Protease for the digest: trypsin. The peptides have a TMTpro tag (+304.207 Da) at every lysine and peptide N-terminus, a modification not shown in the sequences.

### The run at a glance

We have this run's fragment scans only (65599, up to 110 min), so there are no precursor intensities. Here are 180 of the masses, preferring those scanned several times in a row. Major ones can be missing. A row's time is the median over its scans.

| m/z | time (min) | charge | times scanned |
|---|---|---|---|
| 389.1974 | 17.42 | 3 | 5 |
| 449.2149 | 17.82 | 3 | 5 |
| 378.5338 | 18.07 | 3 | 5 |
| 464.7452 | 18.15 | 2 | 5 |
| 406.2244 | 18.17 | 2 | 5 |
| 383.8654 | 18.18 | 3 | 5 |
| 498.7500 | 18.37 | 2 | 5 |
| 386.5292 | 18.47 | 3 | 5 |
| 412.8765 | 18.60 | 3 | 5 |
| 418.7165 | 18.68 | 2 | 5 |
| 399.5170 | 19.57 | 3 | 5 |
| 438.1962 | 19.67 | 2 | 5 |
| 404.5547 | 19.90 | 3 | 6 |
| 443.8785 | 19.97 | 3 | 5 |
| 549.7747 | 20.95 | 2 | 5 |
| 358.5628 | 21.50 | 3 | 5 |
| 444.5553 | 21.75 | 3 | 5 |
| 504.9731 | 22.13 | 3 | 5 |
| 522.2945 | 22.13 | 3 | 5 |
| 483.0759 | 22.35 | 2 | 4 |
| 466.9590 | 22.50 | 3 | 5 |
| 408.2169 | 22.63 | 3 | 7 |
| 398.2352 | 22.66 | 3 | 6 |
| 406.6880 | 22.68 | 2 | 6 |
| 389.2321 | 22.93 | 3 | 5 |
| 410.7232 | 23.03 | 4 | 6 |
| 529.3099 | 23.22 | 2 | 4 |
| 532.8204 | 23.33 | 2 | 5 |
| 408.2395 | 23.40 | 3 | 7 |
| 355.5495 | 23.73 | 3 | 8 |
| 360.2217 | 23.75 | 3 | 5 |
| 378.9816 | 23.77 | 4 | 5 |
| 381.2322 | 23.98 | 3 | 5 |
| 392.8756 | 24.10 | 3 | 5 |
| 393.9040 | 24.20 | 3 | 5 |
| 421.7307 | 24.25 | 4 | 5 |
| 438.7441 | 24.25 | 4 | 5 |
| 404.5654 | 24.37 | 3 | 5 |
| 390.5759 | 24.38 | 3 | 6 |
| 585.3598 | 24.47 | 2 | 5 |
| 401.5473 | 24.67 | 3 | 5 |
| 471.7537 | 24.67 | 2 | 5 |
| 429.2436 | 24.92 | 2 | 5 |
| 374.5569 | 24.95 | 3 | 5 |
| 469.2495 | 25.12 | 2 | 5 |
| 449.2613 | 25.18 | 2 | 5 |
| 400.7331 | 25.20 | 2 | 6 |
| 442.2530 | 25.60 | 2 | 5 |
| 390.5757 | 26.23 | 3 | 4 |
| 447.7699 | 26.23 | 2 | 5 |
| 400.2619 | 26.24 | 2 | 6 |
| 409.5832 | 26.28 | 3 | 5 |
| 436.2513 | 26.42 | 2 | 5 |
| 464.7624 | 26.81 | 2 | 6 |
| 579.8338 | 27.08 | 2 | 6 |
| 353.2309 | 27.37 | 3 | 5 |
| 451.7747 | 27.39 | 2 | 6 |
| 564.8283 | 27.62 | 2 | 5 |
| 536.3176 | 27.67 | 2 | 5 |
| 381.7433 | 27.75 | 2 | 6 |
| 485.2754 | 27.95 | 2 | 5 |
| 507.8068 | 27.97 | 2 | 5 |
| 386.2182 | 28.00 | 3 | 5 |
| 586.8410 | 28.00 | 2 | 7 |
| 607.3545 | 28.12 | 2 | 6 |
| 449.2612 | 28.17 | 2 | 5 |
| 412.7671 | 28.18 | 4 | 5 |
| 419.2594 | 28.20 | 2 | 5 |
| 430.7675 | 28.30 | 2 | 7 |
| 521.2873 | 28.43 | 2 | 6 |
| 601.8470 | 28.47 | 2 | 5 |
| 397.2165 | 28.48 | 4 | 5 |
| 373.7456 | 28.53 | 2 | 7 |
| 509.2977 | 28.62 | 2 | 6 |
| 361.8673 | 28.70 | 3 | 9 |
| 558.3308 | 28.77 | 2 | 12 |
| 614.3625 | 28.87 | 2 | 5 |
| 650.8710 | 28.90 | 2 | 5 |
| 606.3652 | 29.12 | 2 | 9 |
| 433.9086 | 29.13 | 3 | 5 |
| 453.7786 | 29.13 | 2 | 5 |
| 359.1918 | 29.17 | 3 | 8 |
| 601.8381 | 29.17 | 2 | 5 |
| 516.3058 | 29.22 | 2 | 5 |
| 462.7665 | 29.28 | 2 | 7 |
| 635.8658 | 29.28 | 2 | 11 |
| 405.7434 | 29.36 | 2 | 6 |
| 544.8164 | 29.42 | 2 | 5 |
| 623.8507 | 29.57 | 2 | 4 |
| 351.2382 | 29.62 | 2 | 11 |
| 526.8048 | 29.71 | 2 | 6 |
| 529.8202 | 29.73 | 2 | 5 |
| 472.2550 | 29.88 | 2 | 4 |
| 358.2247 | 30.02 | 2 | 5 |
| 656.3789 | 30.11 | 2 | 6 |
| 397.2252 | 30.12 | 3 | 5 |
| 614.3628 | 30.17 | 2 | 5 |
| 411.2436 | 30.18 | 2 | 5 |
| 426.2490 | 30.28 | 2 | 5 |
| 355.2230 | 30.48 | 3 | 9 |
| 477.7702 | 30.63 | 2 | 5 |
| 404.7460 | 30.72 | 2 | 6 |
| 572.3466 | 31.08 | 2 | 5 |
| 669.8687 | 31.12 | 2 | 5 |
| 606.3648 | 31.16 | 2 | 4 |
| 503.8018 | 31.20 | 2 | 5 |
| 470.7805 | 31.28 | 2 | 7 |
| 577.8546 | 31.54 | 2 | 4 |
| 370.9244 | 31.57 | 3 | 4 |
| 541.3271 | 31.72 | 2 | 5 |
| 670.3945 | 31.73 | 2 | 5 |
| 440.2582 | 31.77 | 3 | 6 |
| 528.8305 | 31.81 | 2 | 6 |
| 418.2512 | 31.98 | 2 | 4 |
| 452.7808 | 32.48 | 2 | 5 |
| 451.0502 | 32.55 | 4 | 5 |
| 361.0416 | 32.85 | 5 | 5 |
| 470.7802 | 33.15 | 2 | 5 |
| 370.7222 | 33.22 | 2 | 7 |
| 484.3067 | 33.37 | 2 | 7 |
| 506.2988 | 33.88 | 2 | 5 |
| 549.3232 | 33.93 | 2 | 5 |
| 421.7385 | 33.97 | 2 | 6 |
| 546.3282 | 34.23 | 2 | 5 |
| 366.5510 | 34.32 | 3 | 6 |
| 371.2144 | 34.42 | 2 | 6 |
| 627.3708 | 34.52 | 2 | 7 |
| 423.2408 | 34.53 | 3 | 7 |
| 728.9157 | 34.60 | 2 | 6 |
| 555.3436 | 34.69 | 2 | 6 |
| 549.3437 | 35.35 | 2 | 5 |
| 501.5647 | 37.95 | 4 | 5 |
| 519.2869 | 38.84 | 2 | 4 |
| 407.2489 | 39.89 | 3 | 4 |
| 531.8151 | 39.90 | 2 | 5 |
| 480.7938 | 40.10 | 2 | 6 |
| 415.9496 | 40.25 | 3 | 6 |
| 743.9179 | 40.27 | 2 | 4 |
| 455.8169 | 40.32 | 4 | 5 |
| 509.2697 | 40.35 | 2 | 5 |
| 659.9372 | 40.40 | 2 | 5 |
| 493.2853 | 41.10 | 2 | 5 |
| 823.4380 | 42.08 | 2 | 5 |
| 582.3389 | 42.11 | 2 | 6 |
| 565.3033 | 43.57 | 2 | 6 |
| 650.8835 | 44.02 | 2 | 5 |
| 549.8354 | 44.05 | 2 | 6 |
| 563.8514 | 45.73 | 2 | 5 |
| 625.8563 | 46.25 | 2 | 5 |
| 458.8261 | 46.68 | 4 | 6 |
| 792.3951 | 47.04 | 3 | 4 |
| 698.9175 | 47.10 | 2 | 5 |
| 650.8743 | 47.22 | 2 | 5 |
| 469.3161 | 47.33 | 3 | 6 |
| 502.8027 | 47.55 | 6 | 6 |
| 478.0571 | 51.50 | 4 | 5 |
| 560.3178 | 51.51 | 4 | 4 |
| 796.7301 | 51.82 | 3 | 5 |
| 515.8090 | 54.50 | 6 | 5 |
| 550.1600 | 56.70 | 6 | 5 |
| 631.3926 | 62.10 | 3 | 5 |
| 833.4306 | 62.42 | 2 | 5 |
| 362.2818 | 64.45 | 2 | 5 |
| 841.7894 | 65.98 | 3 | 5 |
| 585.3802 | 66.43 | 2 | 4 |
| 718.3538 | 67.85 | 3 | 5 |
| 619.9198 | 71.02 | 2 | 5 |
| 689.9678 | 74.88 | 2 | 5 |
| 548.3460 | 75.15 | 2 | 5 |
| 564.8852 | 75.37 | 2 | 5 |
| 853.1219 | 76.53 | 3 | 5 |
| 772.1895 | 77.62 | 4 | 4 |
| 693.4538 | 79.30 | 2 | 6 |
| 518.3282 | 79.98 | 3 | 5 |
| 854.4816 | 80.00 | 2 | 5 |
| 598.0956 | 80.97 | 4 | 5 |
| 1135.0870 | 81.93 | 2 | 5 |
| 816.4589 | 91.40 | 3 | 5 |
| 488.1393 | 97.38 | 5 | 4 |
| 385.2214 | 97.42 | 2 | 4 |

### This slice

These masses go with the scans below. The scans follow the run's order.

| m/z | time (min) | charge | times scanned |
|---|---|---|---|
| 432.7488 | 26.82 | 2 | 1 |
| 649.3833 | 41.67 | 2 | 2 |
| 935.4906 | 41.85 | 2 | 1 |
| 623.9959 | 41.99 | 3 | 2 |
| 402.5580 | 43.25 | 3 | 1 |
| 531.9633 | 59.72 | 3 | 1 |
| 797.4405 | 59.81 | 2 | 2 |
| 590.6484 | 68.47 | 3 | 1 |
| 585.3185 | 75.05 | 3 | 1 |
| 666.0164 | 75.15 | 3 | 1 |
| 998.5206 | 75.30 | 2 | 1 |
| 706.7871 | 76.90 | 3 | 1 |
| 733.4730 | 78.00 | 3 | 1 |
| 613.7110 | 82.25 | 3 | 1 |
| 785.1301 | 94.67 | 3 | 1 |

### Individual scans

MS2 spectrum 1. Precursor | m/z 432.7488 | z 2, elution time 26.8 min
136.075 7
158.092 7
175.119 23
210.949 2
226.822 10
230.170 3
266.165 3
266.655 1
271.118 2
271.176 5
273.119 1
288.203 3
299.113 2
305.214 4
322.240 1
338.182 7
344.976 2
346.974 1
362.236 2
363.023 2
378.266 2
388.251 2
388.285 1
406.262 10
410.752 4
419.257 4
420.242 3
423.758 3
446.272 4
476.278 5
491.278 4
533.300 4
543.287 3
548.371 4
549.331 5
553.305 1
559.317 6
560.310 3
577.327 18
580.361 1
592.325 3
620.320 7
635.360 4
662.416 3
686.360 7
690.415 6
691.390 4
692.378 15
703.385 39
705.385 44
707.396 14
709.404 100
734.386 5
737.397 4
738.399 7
ID: not identified

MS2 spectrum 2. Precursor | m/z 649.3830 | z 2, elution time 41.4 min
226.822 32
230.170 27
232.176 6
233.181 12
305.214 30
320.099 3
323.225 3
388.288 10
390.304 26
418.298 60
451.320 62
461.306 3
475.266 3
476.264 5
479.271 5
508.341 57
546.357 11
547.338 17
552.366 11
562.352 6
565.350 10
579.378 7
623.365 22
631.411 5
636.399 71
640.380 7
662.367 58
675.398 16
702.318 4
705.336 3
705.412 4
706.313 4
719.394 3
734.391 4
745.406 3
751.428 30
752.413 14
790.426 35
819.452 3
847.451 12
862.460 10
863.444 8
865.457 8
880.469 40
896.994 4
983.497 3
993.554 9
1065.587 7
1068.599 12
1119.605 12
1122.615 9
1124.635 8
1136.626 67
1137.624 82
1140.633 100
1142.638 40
ID: IEGADGK - 95%
Fragment annotation: 305.21: tag ion | 390.30: a1 | 418.30: b1 | 451.32: y1 | 508.34: y2 | 547.34: b2 | 623.37: y3 | 640.38: precursor-H2O++ | 675.40: b4 | 751.43: y5 | 790.43: b5 | 819.45: a6 | 847.45: b6 | 862.46: y6-H2O | 863.44: y6-NH3 | 880.47: y6

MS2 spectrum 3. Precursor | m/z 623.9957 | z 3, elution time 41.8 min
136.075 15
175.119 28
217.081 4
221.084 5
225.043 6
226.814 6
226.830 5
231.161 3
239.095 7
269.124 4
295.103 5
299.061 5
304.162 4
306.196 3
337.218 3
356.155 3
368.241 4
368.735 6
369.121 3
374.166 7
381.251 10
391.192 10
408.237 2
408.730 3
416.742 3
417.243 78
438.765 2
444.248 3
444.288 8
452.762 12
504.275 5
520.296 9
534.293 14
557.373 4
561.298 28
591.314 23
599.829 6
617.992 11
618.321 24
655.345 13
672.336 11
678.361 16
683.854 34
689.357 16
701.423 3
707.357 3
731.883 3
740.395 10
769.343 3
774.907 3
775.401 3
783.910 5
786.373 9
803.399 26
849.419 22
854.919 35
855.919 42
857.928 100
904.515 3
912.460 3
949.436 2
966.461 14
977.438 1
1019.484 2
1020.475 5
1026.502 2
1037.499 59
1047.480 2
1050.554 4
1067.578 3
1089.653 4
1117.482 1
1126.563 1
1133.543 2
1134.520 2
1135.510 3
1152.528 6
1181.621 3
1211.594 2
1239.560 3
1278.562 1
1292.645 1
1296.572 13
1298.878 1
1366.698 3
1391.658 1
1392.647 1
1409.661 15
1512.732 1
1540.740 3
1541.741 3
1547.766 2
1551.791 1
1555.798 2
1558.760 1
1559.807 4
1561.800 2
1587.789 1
ID: RIGSDAYNQGLSER - 99%
Fragment annotation: 136.08: immonium Y | 175.12: y1 | 217.08: internal SE | 231.16: b1++ | 304.16: y2 | 374.17: y3-NH3 | 391.19: y3 | 408.24: b5-H2O++ | 408.73: b5-NH3++ | 417.24: b5++ | 444.25: b6-NH3++ | 452.76: b6++ | 504.28: y4 | 534.29: b7++ | 557.37: b2-NH3 | 561.30: y5 | 591.31: b8++ | 617.99: precursor-H2O+++ | 618.32: precursor-NH3+++ | 655.35: b9++ | 672.34: y6-NH3 | 683.85: b10++ | 689.36: y6 | 701.42: b4-NH3 | 731.88: b11-NH3++ | 740.40: b11++ | 774.91: b12-H2O++ | 775.40: b12-NH3++ | 783.91: b12++ | 786.37: y7-NH3 | 803.40: y7 | 904.52: b6 | 949.44: y8-NH3 | 966.46: y8 | 1019.48: y9-H2O | 1020.48: y9-NH3 | 1037.50: y9 | 1050.55: b7-NH3 | 1067.58: b7 | 1134.52: y10-H2O | 1135.51: y10-NH3 | 1152.53: y10 | 1181.62: b8 | 1239.56: y11 | 1278.56: y12-H2O | 1292.65: b9-NH3 | 1296.57: y12 | 1366.70: b10 | 1391.66: y13-H2O | 1392.65: y13-NH3 | 1409.66: y13

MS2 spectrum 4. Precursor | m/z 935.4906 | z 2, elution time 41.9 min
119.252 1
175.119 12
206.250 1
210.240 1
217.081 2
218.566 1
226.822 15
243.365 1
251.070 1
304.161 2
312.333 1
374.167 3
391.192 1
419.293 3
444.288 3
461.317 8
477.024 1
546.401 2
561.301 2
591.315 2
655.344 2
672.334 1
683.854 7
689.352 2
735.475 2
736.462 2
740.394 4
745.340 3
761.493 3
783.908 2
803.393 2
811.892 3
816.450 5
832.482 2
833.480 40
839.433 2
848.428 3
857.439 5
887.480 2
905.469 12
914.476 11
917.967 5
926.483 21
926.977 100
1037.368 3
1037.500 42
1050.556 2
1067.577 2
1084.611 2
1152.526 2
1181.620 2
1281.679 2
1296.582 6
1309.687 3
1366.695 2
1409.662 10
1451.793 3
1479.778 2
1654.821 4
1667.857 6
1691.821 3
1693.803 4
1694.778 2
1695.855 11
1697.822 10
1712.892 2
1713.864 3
Same neutral mass as scan 3, in a different charge state and at about the same time. Recurring here: that scan's y3, y5, y6, y7, y9, y10, y12 and y13.
ID: RIGSDAYNQGLSER - 99%
Fragment annotation: 175.12: y1 | 217.08: internal SE | 304.16: y2 | 374.17: y3-NH3 | 391.19: y3 | 461.32: b1 | 546.40: a2 | 561.30: y5 | 591.32: b8++ | 655.34: b9++ | 672.33: y6-NH3 | 683.85: b10++ | 689.35: y6 | 740.39: b11++ | 783.91: b12++ | 803.39: y7 | 816.45: b5-NH3 | 833.48: b5 | 839.43: b13-H2O++ | 848.43: b13++ | 887.48: b6-NH3 | 926.48: precursor-H2O++ | 926.98: precursor-NH3++ | 1037.50: y9 | 1050.56: b7-NH3 | 1067.58: b7 | 1152.53: y10 | 1181.62: b8 | 1281.68: a9 | 1296.58: y12 | 1309.69: b9 | 1366.70: b10 | 1409.66: y13 | 1451.79: a11 | 1479.78: b11 | 1667.86: a13 | 1695.86: b13

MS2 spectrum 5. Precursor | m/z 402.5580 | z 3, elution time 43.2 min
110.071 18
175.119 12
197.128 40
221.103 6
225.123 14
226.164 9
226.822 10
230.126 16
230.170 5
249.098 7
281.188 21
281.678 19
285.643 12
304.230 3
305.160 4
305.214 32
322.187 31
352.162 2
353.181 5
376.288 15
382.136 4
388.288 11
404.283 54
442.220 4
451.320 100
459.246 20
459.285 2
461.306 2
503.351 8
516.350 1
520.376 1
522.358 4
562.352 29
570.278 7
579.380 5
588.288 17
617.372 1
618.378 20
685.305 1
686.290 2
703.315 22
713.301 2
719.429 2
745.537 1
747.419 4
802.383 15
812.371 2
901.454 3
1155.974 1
ID: VVDEHFR - 99%
Fragment annotation: 110.07: immonium H | 175.12: y1 | 230.13: y3++ | 285.64: y4-H2O++ | 305.16: y2-NH3 | 305.21: tag ion | 322.19: y2 | 352.16: y5++ | 376.29: a1 | 382.14: internal DEH | 404.28: b1 | 442.22: y3-NH3 | 459.25: y3 | 503.35: b2 | 570.28: y4-H2O | 588.29: y4 | 618.38: b3 | 685.31: y5-H2O | 686.29: y5-NH3 | 703.32: y5 | 719.43: a4 | 747.42: b4 | 802.38: y6

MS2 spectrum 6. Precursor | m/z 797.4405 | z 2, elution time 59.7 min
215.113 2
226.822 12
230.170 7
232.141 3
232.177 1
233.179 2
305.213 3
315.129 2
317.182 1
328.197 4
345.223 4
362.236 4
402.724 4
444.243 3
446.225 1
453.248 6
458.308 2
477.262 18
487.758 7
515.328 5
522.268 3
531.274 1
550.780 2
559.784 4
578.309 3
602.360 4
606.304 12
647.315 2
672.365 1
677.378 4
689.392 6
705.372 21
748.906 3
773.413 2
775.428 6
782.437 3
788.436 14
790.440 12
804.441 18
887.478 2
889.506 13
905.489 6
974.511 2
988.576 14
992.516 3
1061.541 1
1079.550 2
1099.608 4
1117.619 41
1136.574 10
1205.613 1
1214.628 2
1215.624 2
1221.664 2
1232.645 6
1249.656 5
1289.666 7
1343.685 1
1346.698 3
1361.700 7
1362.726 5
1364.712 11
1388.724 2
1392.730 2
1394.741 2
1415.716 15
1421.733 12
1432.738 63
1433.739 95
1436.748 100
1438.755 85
ID: GDEVVTSSGILGR - 99%
Fragment annotation: 215.11: y2-NH3 | 232.14: y2 | 305.21: tag ion | 328.20: y3-NH3 | 345.22: y3 | 362.24: b1 | 458.31: y4 | 477.26: b2 | 515.33: y5 | 578.31: a3 | 602.36: y6 | 606.30: b3 | 672.37: y7-NH3 | 677.38: a4 | 689.39: y7 | 705.37: b4 | 773.41: y8-NH3 | 788.44: precursor-H2O++ | 790.44: y8 | 804.44: b5 | 887.48: b6-H2O | 889.51: y9 | 905.49: b6 | 974.51: b7-H2O | 988.58: y10 | 992.52: b7 | 1061.54: b8-H2O | 1079.55: b8 | 1099.61: y11-H2O | 1117.62: y11 | 1136.57: b9 | 1214.63: y12-H2O | 1215.62: y12-NH3 | 1221.66: a10 | 1232.65: y12 | 1249.66: b10

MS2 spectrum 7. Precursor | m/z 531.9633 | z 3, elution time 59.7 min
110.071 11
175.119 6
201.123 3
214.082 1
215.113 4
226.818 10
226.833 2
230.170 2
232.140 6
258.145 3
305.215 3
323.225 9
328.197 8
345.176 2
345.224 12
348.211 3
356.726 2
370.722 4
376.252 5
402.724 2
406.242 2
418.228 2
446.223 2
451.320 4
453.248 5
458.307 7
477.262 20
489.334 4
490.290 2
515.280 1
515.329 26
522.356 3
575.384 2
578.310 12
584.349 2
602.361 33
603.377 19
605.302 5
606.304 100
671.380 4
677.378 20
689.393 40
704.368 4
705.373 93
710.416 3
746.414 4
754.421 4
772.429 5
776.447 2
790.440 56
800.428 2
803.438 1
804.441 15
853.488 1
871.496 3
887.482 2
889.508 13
Same neutral mass as scan 6, in a different charge state and at about the same time. The peaks in common include that scan's y2, y3, y4, y5, y6, y7, y8 and y9.
ID: GDEVVTSSGILGR - 99%
Fragment annotation: 175.12: y1 | 201.12: internal VT | 215.11: y2-NH3 | 232.14: y2 | 258.15: internal SGI | 305.22: tag ion | 328.20: y3-NH3 | 345.18: internal SSGI | 345.22: y3 | 458.31: y4 | 477.26: b2 | 515.33: y5 | 578.31: a3 | 584.35: y6-H2O | 602.36: y6 | 606.30: b3 | 671.38: y7-H2O | 677.38: a4 | 689.39: y7 | 705.37: b4 | 772.43: y8-H2O | 776.45: a5 | 790.44: y8 | 804.44: b5 | 871.50: y9-H2O | 887.48: b6-H2O | 889.51: y9

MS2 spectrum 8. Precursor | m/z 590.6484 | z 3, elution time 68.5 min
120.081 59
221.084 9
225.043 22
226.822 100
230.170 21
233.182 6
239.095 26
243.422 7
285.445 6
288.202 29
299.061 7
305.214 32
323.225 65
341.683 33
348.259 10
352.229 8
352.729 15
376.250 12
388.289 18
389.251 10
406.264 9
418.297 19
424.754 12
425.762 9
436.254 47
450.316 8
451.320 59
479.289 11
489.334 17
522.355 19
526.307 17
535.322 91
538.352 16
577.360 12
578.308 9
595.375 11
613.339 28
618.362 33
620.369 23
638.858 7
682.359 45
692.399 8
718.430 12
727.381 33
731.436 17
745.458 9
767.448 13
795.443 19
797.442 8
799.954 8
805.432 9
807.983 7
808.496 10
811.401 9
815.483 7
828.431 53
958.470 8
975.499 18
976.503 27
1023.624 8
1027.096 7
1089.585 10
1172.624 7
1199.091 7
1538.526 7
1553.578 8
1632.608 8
ID: MVM(ox)LFTNSHTIR - 99%
Fragment annotation: 120.08: immonium F | 288.20: y2 | 305.21: tag ion | 389.25: y3 | 436.25: b1 | 526.31: y4 | 535.32: b2 | 613.34: y5 | 618.36: b3-CH4SO | 682.36: b3 | 727.38: y6 | 767.45: a4 | 795.44: b4 | 811.40: y7-NH3 | 828.43: y7 | 958.47: y8-NH3 | 975.50: y8

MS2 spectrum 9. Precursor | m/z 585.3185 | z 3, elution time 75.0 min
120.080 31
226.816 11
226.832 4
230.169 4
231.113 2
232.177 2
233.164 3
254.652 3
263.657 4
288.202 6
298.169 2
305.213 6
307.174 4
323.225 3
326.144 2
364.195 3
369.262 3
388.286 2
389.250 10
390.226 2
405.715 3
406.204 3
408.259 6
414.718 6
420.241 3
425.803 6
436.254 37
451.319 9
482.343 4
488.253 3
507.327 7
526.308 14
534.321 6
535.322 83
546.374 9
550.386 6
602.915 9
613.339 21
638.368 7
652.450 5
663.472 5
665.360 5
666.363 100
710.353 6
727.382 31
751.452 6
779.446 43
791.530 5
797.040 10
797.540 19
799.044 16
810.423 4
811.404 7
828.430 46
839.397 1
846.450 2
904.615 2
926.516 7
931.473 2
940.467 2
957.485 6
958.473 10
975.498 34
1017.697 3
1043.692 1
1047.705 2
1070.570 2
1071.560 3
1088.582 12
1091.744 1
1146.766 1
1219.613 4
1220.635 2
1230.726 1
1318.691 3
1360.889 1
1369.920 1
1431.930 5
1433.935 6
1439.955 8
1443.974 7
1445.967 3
Compared with scan 8, the neutral mass is about 15.99 Da lighter. The peaks in common include scan 8's b2, y2, y3, y4, y5, y6, y7 and y8. Moved by the same mass: scan 8's b3 to 666.36, b4 to 779.45.
ID: MVMLFTNSHTIR - 99%
Fragment annotation: 120.08: immonium F | 254.65: y4-H2O++ | 263.66: y4++ | 288.20: y2 | 298.17: y5-H2O++ | 305.21: tag ion | 307.17: y5++ | 326.14: internal SHT | 364.20: y6++ | 389.25: y3 | 405.72: y7-H2O++ | 406.20: y7-NH3++ | 408.26: a1 | 414.72: y7++ | 436.25: b1 | 488.25: y8++ | 507.33: a2 | 526.31: y4 | 535.32: b2 | 613.34: y5 | 638.37: a3 | 666.36: b3 | 710.35: y6-NH3 | 727.38: y6 | 751.45: a4 | 779.45: b4 | 810.42: y7-H2O | 811.40: y7-NH3 | 828.43: y7 | 926.52: b5 | 957.49: y8-H2O | 958.47: y8-NH3 | 975.50: y8 | 1070.57: y9-H2O | 1071.56: y9-NH3 | 1088.58: y9 | 1219.61: y10 | 1318.69: y11
Apparently also in the isolation window: KLLQLVK, 3+, precursor 585.41. Ions: 451.32: y1 | 550.39: y2 | 663.47: y3 | 791.53: y4 | 904.62: y5 | 1017.70: y6 | 1091.74: b4

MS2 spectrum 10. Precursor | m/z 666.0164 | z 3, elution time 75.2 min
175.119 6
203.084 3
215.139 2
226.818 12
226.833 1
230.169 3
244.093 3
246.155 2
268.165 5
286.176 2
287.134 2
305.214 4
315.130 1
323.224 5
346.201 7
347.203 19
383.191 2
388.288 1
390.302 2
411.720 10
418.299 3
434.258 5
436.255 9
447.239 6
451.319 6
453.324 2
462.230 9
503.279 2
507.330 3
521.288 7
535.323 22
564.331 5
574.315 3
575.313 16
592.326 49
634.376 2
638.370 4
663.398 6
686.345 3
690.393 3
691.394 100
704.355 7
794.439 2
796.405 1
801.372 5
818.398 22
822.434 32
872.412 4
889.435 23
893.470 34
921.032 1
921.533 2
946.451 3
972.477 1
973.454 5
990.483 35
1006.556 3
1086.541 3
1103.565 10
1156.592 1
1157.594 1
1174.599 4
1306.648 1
ID: ESAVMAITANELDTAR - 99%
Fragment annotation: 175.12: y1 | 203.08: internal MA | 215.14: internal IT | 244.09: internal NE | 246.16: y2 | 268.17: internal AIT-H2O | 286.18: internal AIT | 287.13: internal TAN | 305.21: tag ion | 315.13: internal ANE | 347.20: y3 | 434.26: b1 | 462.23: y4 | 503.28: b2-H2O | 521.29: b2 | 564.33: a3 | 574.32: b3-H2O | 575.31: y5 | 592.33: b3 | 663.40: a4 | 686.35: y6-H2O | 691.39: b4 | 704.36: y6 | 794.44: a5 | 801.37: y7-NH3 | 818.40: y7 | 822.43: b5 | 872.41: y8-NH3 | 889.44: y8 | 893.47: b6 | 972.48: y9-H2O | 973.45: y9-NH3 | 990.48: y9 | 1006.56: b7 | 1086.54: y10-NH3 | 1103.57: y10 | 1156.59: y11-H2O | 1174.60: y11

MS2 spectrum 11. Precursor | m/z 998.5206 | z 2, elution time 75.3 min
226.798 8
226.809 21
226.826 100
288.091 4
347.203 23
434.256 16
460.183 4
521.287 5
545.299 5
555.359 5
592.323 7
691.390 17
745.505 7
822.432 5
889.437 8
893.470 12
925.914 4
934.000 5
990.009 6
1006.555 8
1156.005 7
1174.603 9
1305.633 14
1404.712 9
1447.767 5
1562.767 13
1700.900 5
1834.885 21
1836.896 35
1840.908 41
The same neutral mass as scan 10, in a different charge state and at about the same time. Shared peaks include scan 10's b3, b4, b5, b6, b7, y3, y8 and y11.
ID: ESAVMAITANELDTAR - 99%
Fragment annotation: 347.20: y3 | 434.26: b1 | 521.29: b2 | 592.32: b3 | 691.39: b4 | 822.43: b5 | 889.44: y8 | 893.47: b6 | 990.01: precursor-NH3++ | 1006.56: b7 | 1174.60: y11 | 1305.63: y12 | 1404.71: y13 | 1562.77: y15

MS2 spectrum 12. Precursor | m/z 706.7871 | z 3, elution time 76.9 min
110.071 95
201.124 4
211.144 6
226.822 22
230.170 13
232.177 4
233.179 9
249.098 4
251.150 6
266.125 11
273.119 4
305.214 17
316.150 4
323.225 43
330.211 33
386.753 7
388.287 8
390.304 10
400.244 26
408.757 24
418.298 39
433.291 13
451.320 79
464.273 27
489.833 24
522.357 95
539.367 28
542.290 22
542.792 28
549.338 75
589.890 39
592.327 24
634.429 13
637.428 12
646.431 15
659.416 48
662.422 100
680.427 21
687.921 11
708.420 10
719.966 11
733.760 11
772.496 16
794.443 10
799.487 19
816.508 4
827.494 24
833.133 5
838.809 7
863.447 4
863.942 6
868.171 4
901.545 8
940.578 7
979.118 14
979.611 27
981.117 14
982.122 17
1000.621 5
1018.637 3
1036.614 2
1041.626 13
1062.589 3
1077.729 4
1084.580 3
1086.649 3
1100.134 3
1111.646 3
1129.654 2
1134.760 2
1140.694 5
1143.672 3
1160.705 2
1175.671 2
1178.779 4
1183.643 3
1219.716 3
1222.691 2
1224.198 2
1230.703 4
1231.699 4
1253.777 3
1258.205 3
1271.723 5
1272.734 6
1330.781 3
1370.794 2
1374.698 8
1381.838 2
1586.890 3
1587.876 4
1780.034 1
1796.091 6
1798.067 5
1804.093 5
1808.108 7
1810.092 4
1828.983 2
ID: KQLVTIFTQK - 99%
Fragment annotation: 305.21: tag ion | 433.29: b2++ | 451.32: y1 | 489.83: b3++ | 539.37: b4++ | 589.89: b5++ | 637.43: b6-H2O++ | 646.43: b6++ | 680.43: y3 | 719.97: b7++ | 827.49: y4 | 940.58: y5 | 1041.63: y6 | 1077.73: b4 | 1140.69: y7 | 1178.78: b5 | 1253.78: y8 | 1381.84: y9

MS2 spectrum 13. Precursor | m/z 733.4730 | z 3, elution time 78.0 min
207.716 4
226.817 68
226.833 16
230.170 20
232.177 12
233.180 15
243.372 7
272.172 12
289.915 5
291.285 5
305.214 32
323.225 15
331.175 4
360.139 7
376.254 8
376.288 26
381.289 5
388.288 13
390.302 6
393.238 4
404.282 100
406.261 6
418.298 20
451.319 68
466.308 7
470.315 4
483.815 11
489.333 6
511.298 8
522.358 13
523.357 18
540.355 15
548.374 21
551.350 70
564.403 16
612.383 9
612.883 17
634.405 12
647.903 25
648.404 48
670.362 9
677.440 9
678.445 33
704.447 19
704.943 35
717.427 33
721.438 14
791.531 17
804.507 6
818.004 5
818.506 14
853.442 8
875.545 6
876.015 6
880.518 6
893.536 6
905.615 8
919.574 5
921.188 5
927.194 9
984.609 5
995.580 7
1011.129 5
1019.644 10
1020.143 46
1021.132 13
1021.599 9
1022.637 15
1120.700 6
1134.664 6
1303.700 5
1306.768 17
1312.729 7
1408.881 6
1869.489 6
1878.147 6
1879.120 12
ID: TKGAIGSALLNLK - 99%
Fragment annotation: 305.21: tag ion | 406.26: b1 | 451.32: y1 | 483.82: b4++ | 540.36: b5++ | 551.35: y8-H2O++ | 564.40: y2 | 612.38: b7++ | 647.90: b8++ | 678.45: y3 | 704.45: b9++ | 791.53: y4 | 818.00: b11++

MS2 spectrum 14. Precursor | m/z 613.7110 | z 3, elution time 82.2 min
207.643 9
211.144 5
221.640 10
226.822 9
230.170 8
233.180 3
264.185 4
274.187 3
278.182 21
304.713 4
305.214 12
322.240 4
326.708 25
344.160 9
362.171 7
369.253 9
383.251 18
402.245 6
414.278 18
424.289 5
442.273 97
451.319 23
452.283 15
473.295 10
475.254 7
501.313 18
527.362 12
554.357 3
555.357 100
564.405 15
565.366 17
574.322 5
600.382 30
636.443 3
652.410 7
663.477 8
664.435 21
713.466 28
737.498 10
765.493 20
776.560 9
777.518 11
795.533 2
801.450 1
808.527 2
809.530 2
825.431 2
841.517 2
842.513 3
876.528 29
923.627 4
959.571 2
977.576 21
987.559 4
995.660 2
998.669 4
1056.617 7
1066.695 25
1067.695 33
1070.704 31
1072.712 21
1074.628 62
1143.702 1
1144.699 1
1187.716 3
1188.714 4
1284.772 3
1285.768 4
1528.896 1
ID: HLPLPTYLVVQVR - 99%
Fragment annotation: 211.14: internal LP | 221.64: b1++ | 274.19: y2 | 278.18: b2++ | 305.21: tag ion | 326.71: b3++ | 344.16: internal PTY-H2O | 362.17: internal PTY | 383.25: b4++ | 402.25: y3 | 414.28: a1 | 442.27: b1 | 473.30: b6-H2O++ | 475.25: internal LPTY | 501.31: y4 | 527.36: a2 | 555.36: b2 | 574.32: internal PTYLV | 600.38: y5 | 652.41: b3 | 713.47: y6 | 737.50: a4 | 765.49: b4 | 876.53: y7 | 959.57: y8-H2O | 977.58: y8 | 1056.62: y9-H2O | 1074.63: y9 | 1187.72: y10 | 1188.71: y10 iso1 | 1284.77: y11 | 1285.77: y11 iso1

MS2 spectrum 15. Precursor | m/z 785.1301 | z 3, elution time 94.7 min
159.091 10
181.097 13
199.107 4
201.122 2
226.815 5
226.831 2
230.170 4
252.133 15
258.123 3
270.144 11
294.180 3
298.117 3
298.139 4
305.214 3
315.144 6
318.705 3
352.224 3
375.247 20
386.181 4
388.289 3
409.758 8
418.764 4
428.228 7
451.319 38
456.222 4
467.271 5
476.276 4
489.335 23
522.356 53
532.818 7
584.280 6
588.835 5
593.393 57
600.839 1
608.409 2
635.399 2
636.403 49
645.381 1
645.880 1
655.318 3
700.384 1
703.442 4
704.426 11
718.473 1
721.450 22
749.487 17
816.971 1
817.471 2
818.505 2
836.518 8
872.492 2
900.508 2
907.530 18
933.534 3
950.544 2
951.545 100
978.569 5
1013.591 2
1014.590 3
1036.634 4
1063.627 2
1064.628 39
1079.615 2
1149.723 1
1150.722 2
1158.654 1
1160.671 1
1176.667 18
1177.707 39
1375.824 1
ID: ALFLSDILPTAWQAAK - 99%
Fragment annotation: 159.09: immonium W | 181.10: internal PT-H2O | 199.11: internal PT | 201.12: internal LS | 252.13: internal PTA-H2O | 258.12: internal AW | 270.14: internal PTA | 305.21: tag ion | 315.14: internal WQ | 386.18: internal AWQ | 451.32: y1 | 456.22: internal PTAW | 489.34: b2 | 522.36: y2 | 584.28: internal PTAWQ | 588.84: y8++ | 593.39: y3 | 608.41: a3 | 636.40: b3 | 645.38: y9++ | 645.88: y9++ iso1 | 655.32: internal PTAWQA | 703.44: y4-H2O | 704.43: y4-NH3 | 721.45: y4 | 749.49: b4 | 818.51: b5-H2O | 836.52: b5 | 907.53: y5 | 933.53: b6-H2O | 951.55: b6 | 978.57: y6 | 1036.63: a7 | 1064.63: b7 | 1079.62: y7 | 1149.72: a8 | 1158.65: y8-H2O | 1176.67: y8 | 1177.71: b8 | 1375.82: b10

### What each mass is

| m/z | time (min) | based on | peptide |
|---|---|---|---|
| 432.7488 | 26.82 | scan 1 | unassigned |
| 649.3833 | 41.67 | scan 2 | IEGADGK |
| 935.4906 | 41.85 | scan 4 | RIGSDAYNQGLSER |
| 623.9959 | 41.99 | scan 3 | RIGSDAYNQGLSER |
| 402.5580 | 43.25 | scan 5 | VVDEHFR |
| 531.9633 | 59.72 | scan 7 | GDEVVTSSGILGR |
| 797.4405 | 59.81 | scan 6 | GDEVVTSSGILGR |
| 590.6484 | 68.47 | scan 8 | MVM(ox)LFTNSHTIR |
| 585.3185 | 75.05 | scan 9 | MVMLFTNSHTIR |
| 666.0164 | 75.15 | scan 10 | ESAVMAITANELDTAR |
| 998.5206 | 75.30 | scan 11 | ESAVMAITANELDTAR |
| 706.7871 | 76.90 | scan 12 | KQLVTIFTQK |
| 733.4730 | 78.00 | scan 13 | TKGAIGSALLNLK |
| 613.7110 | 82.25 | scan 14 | HLPLPTYLVVQVR |
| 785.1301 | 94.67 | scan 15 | ALFLSDILPTAWQAAK |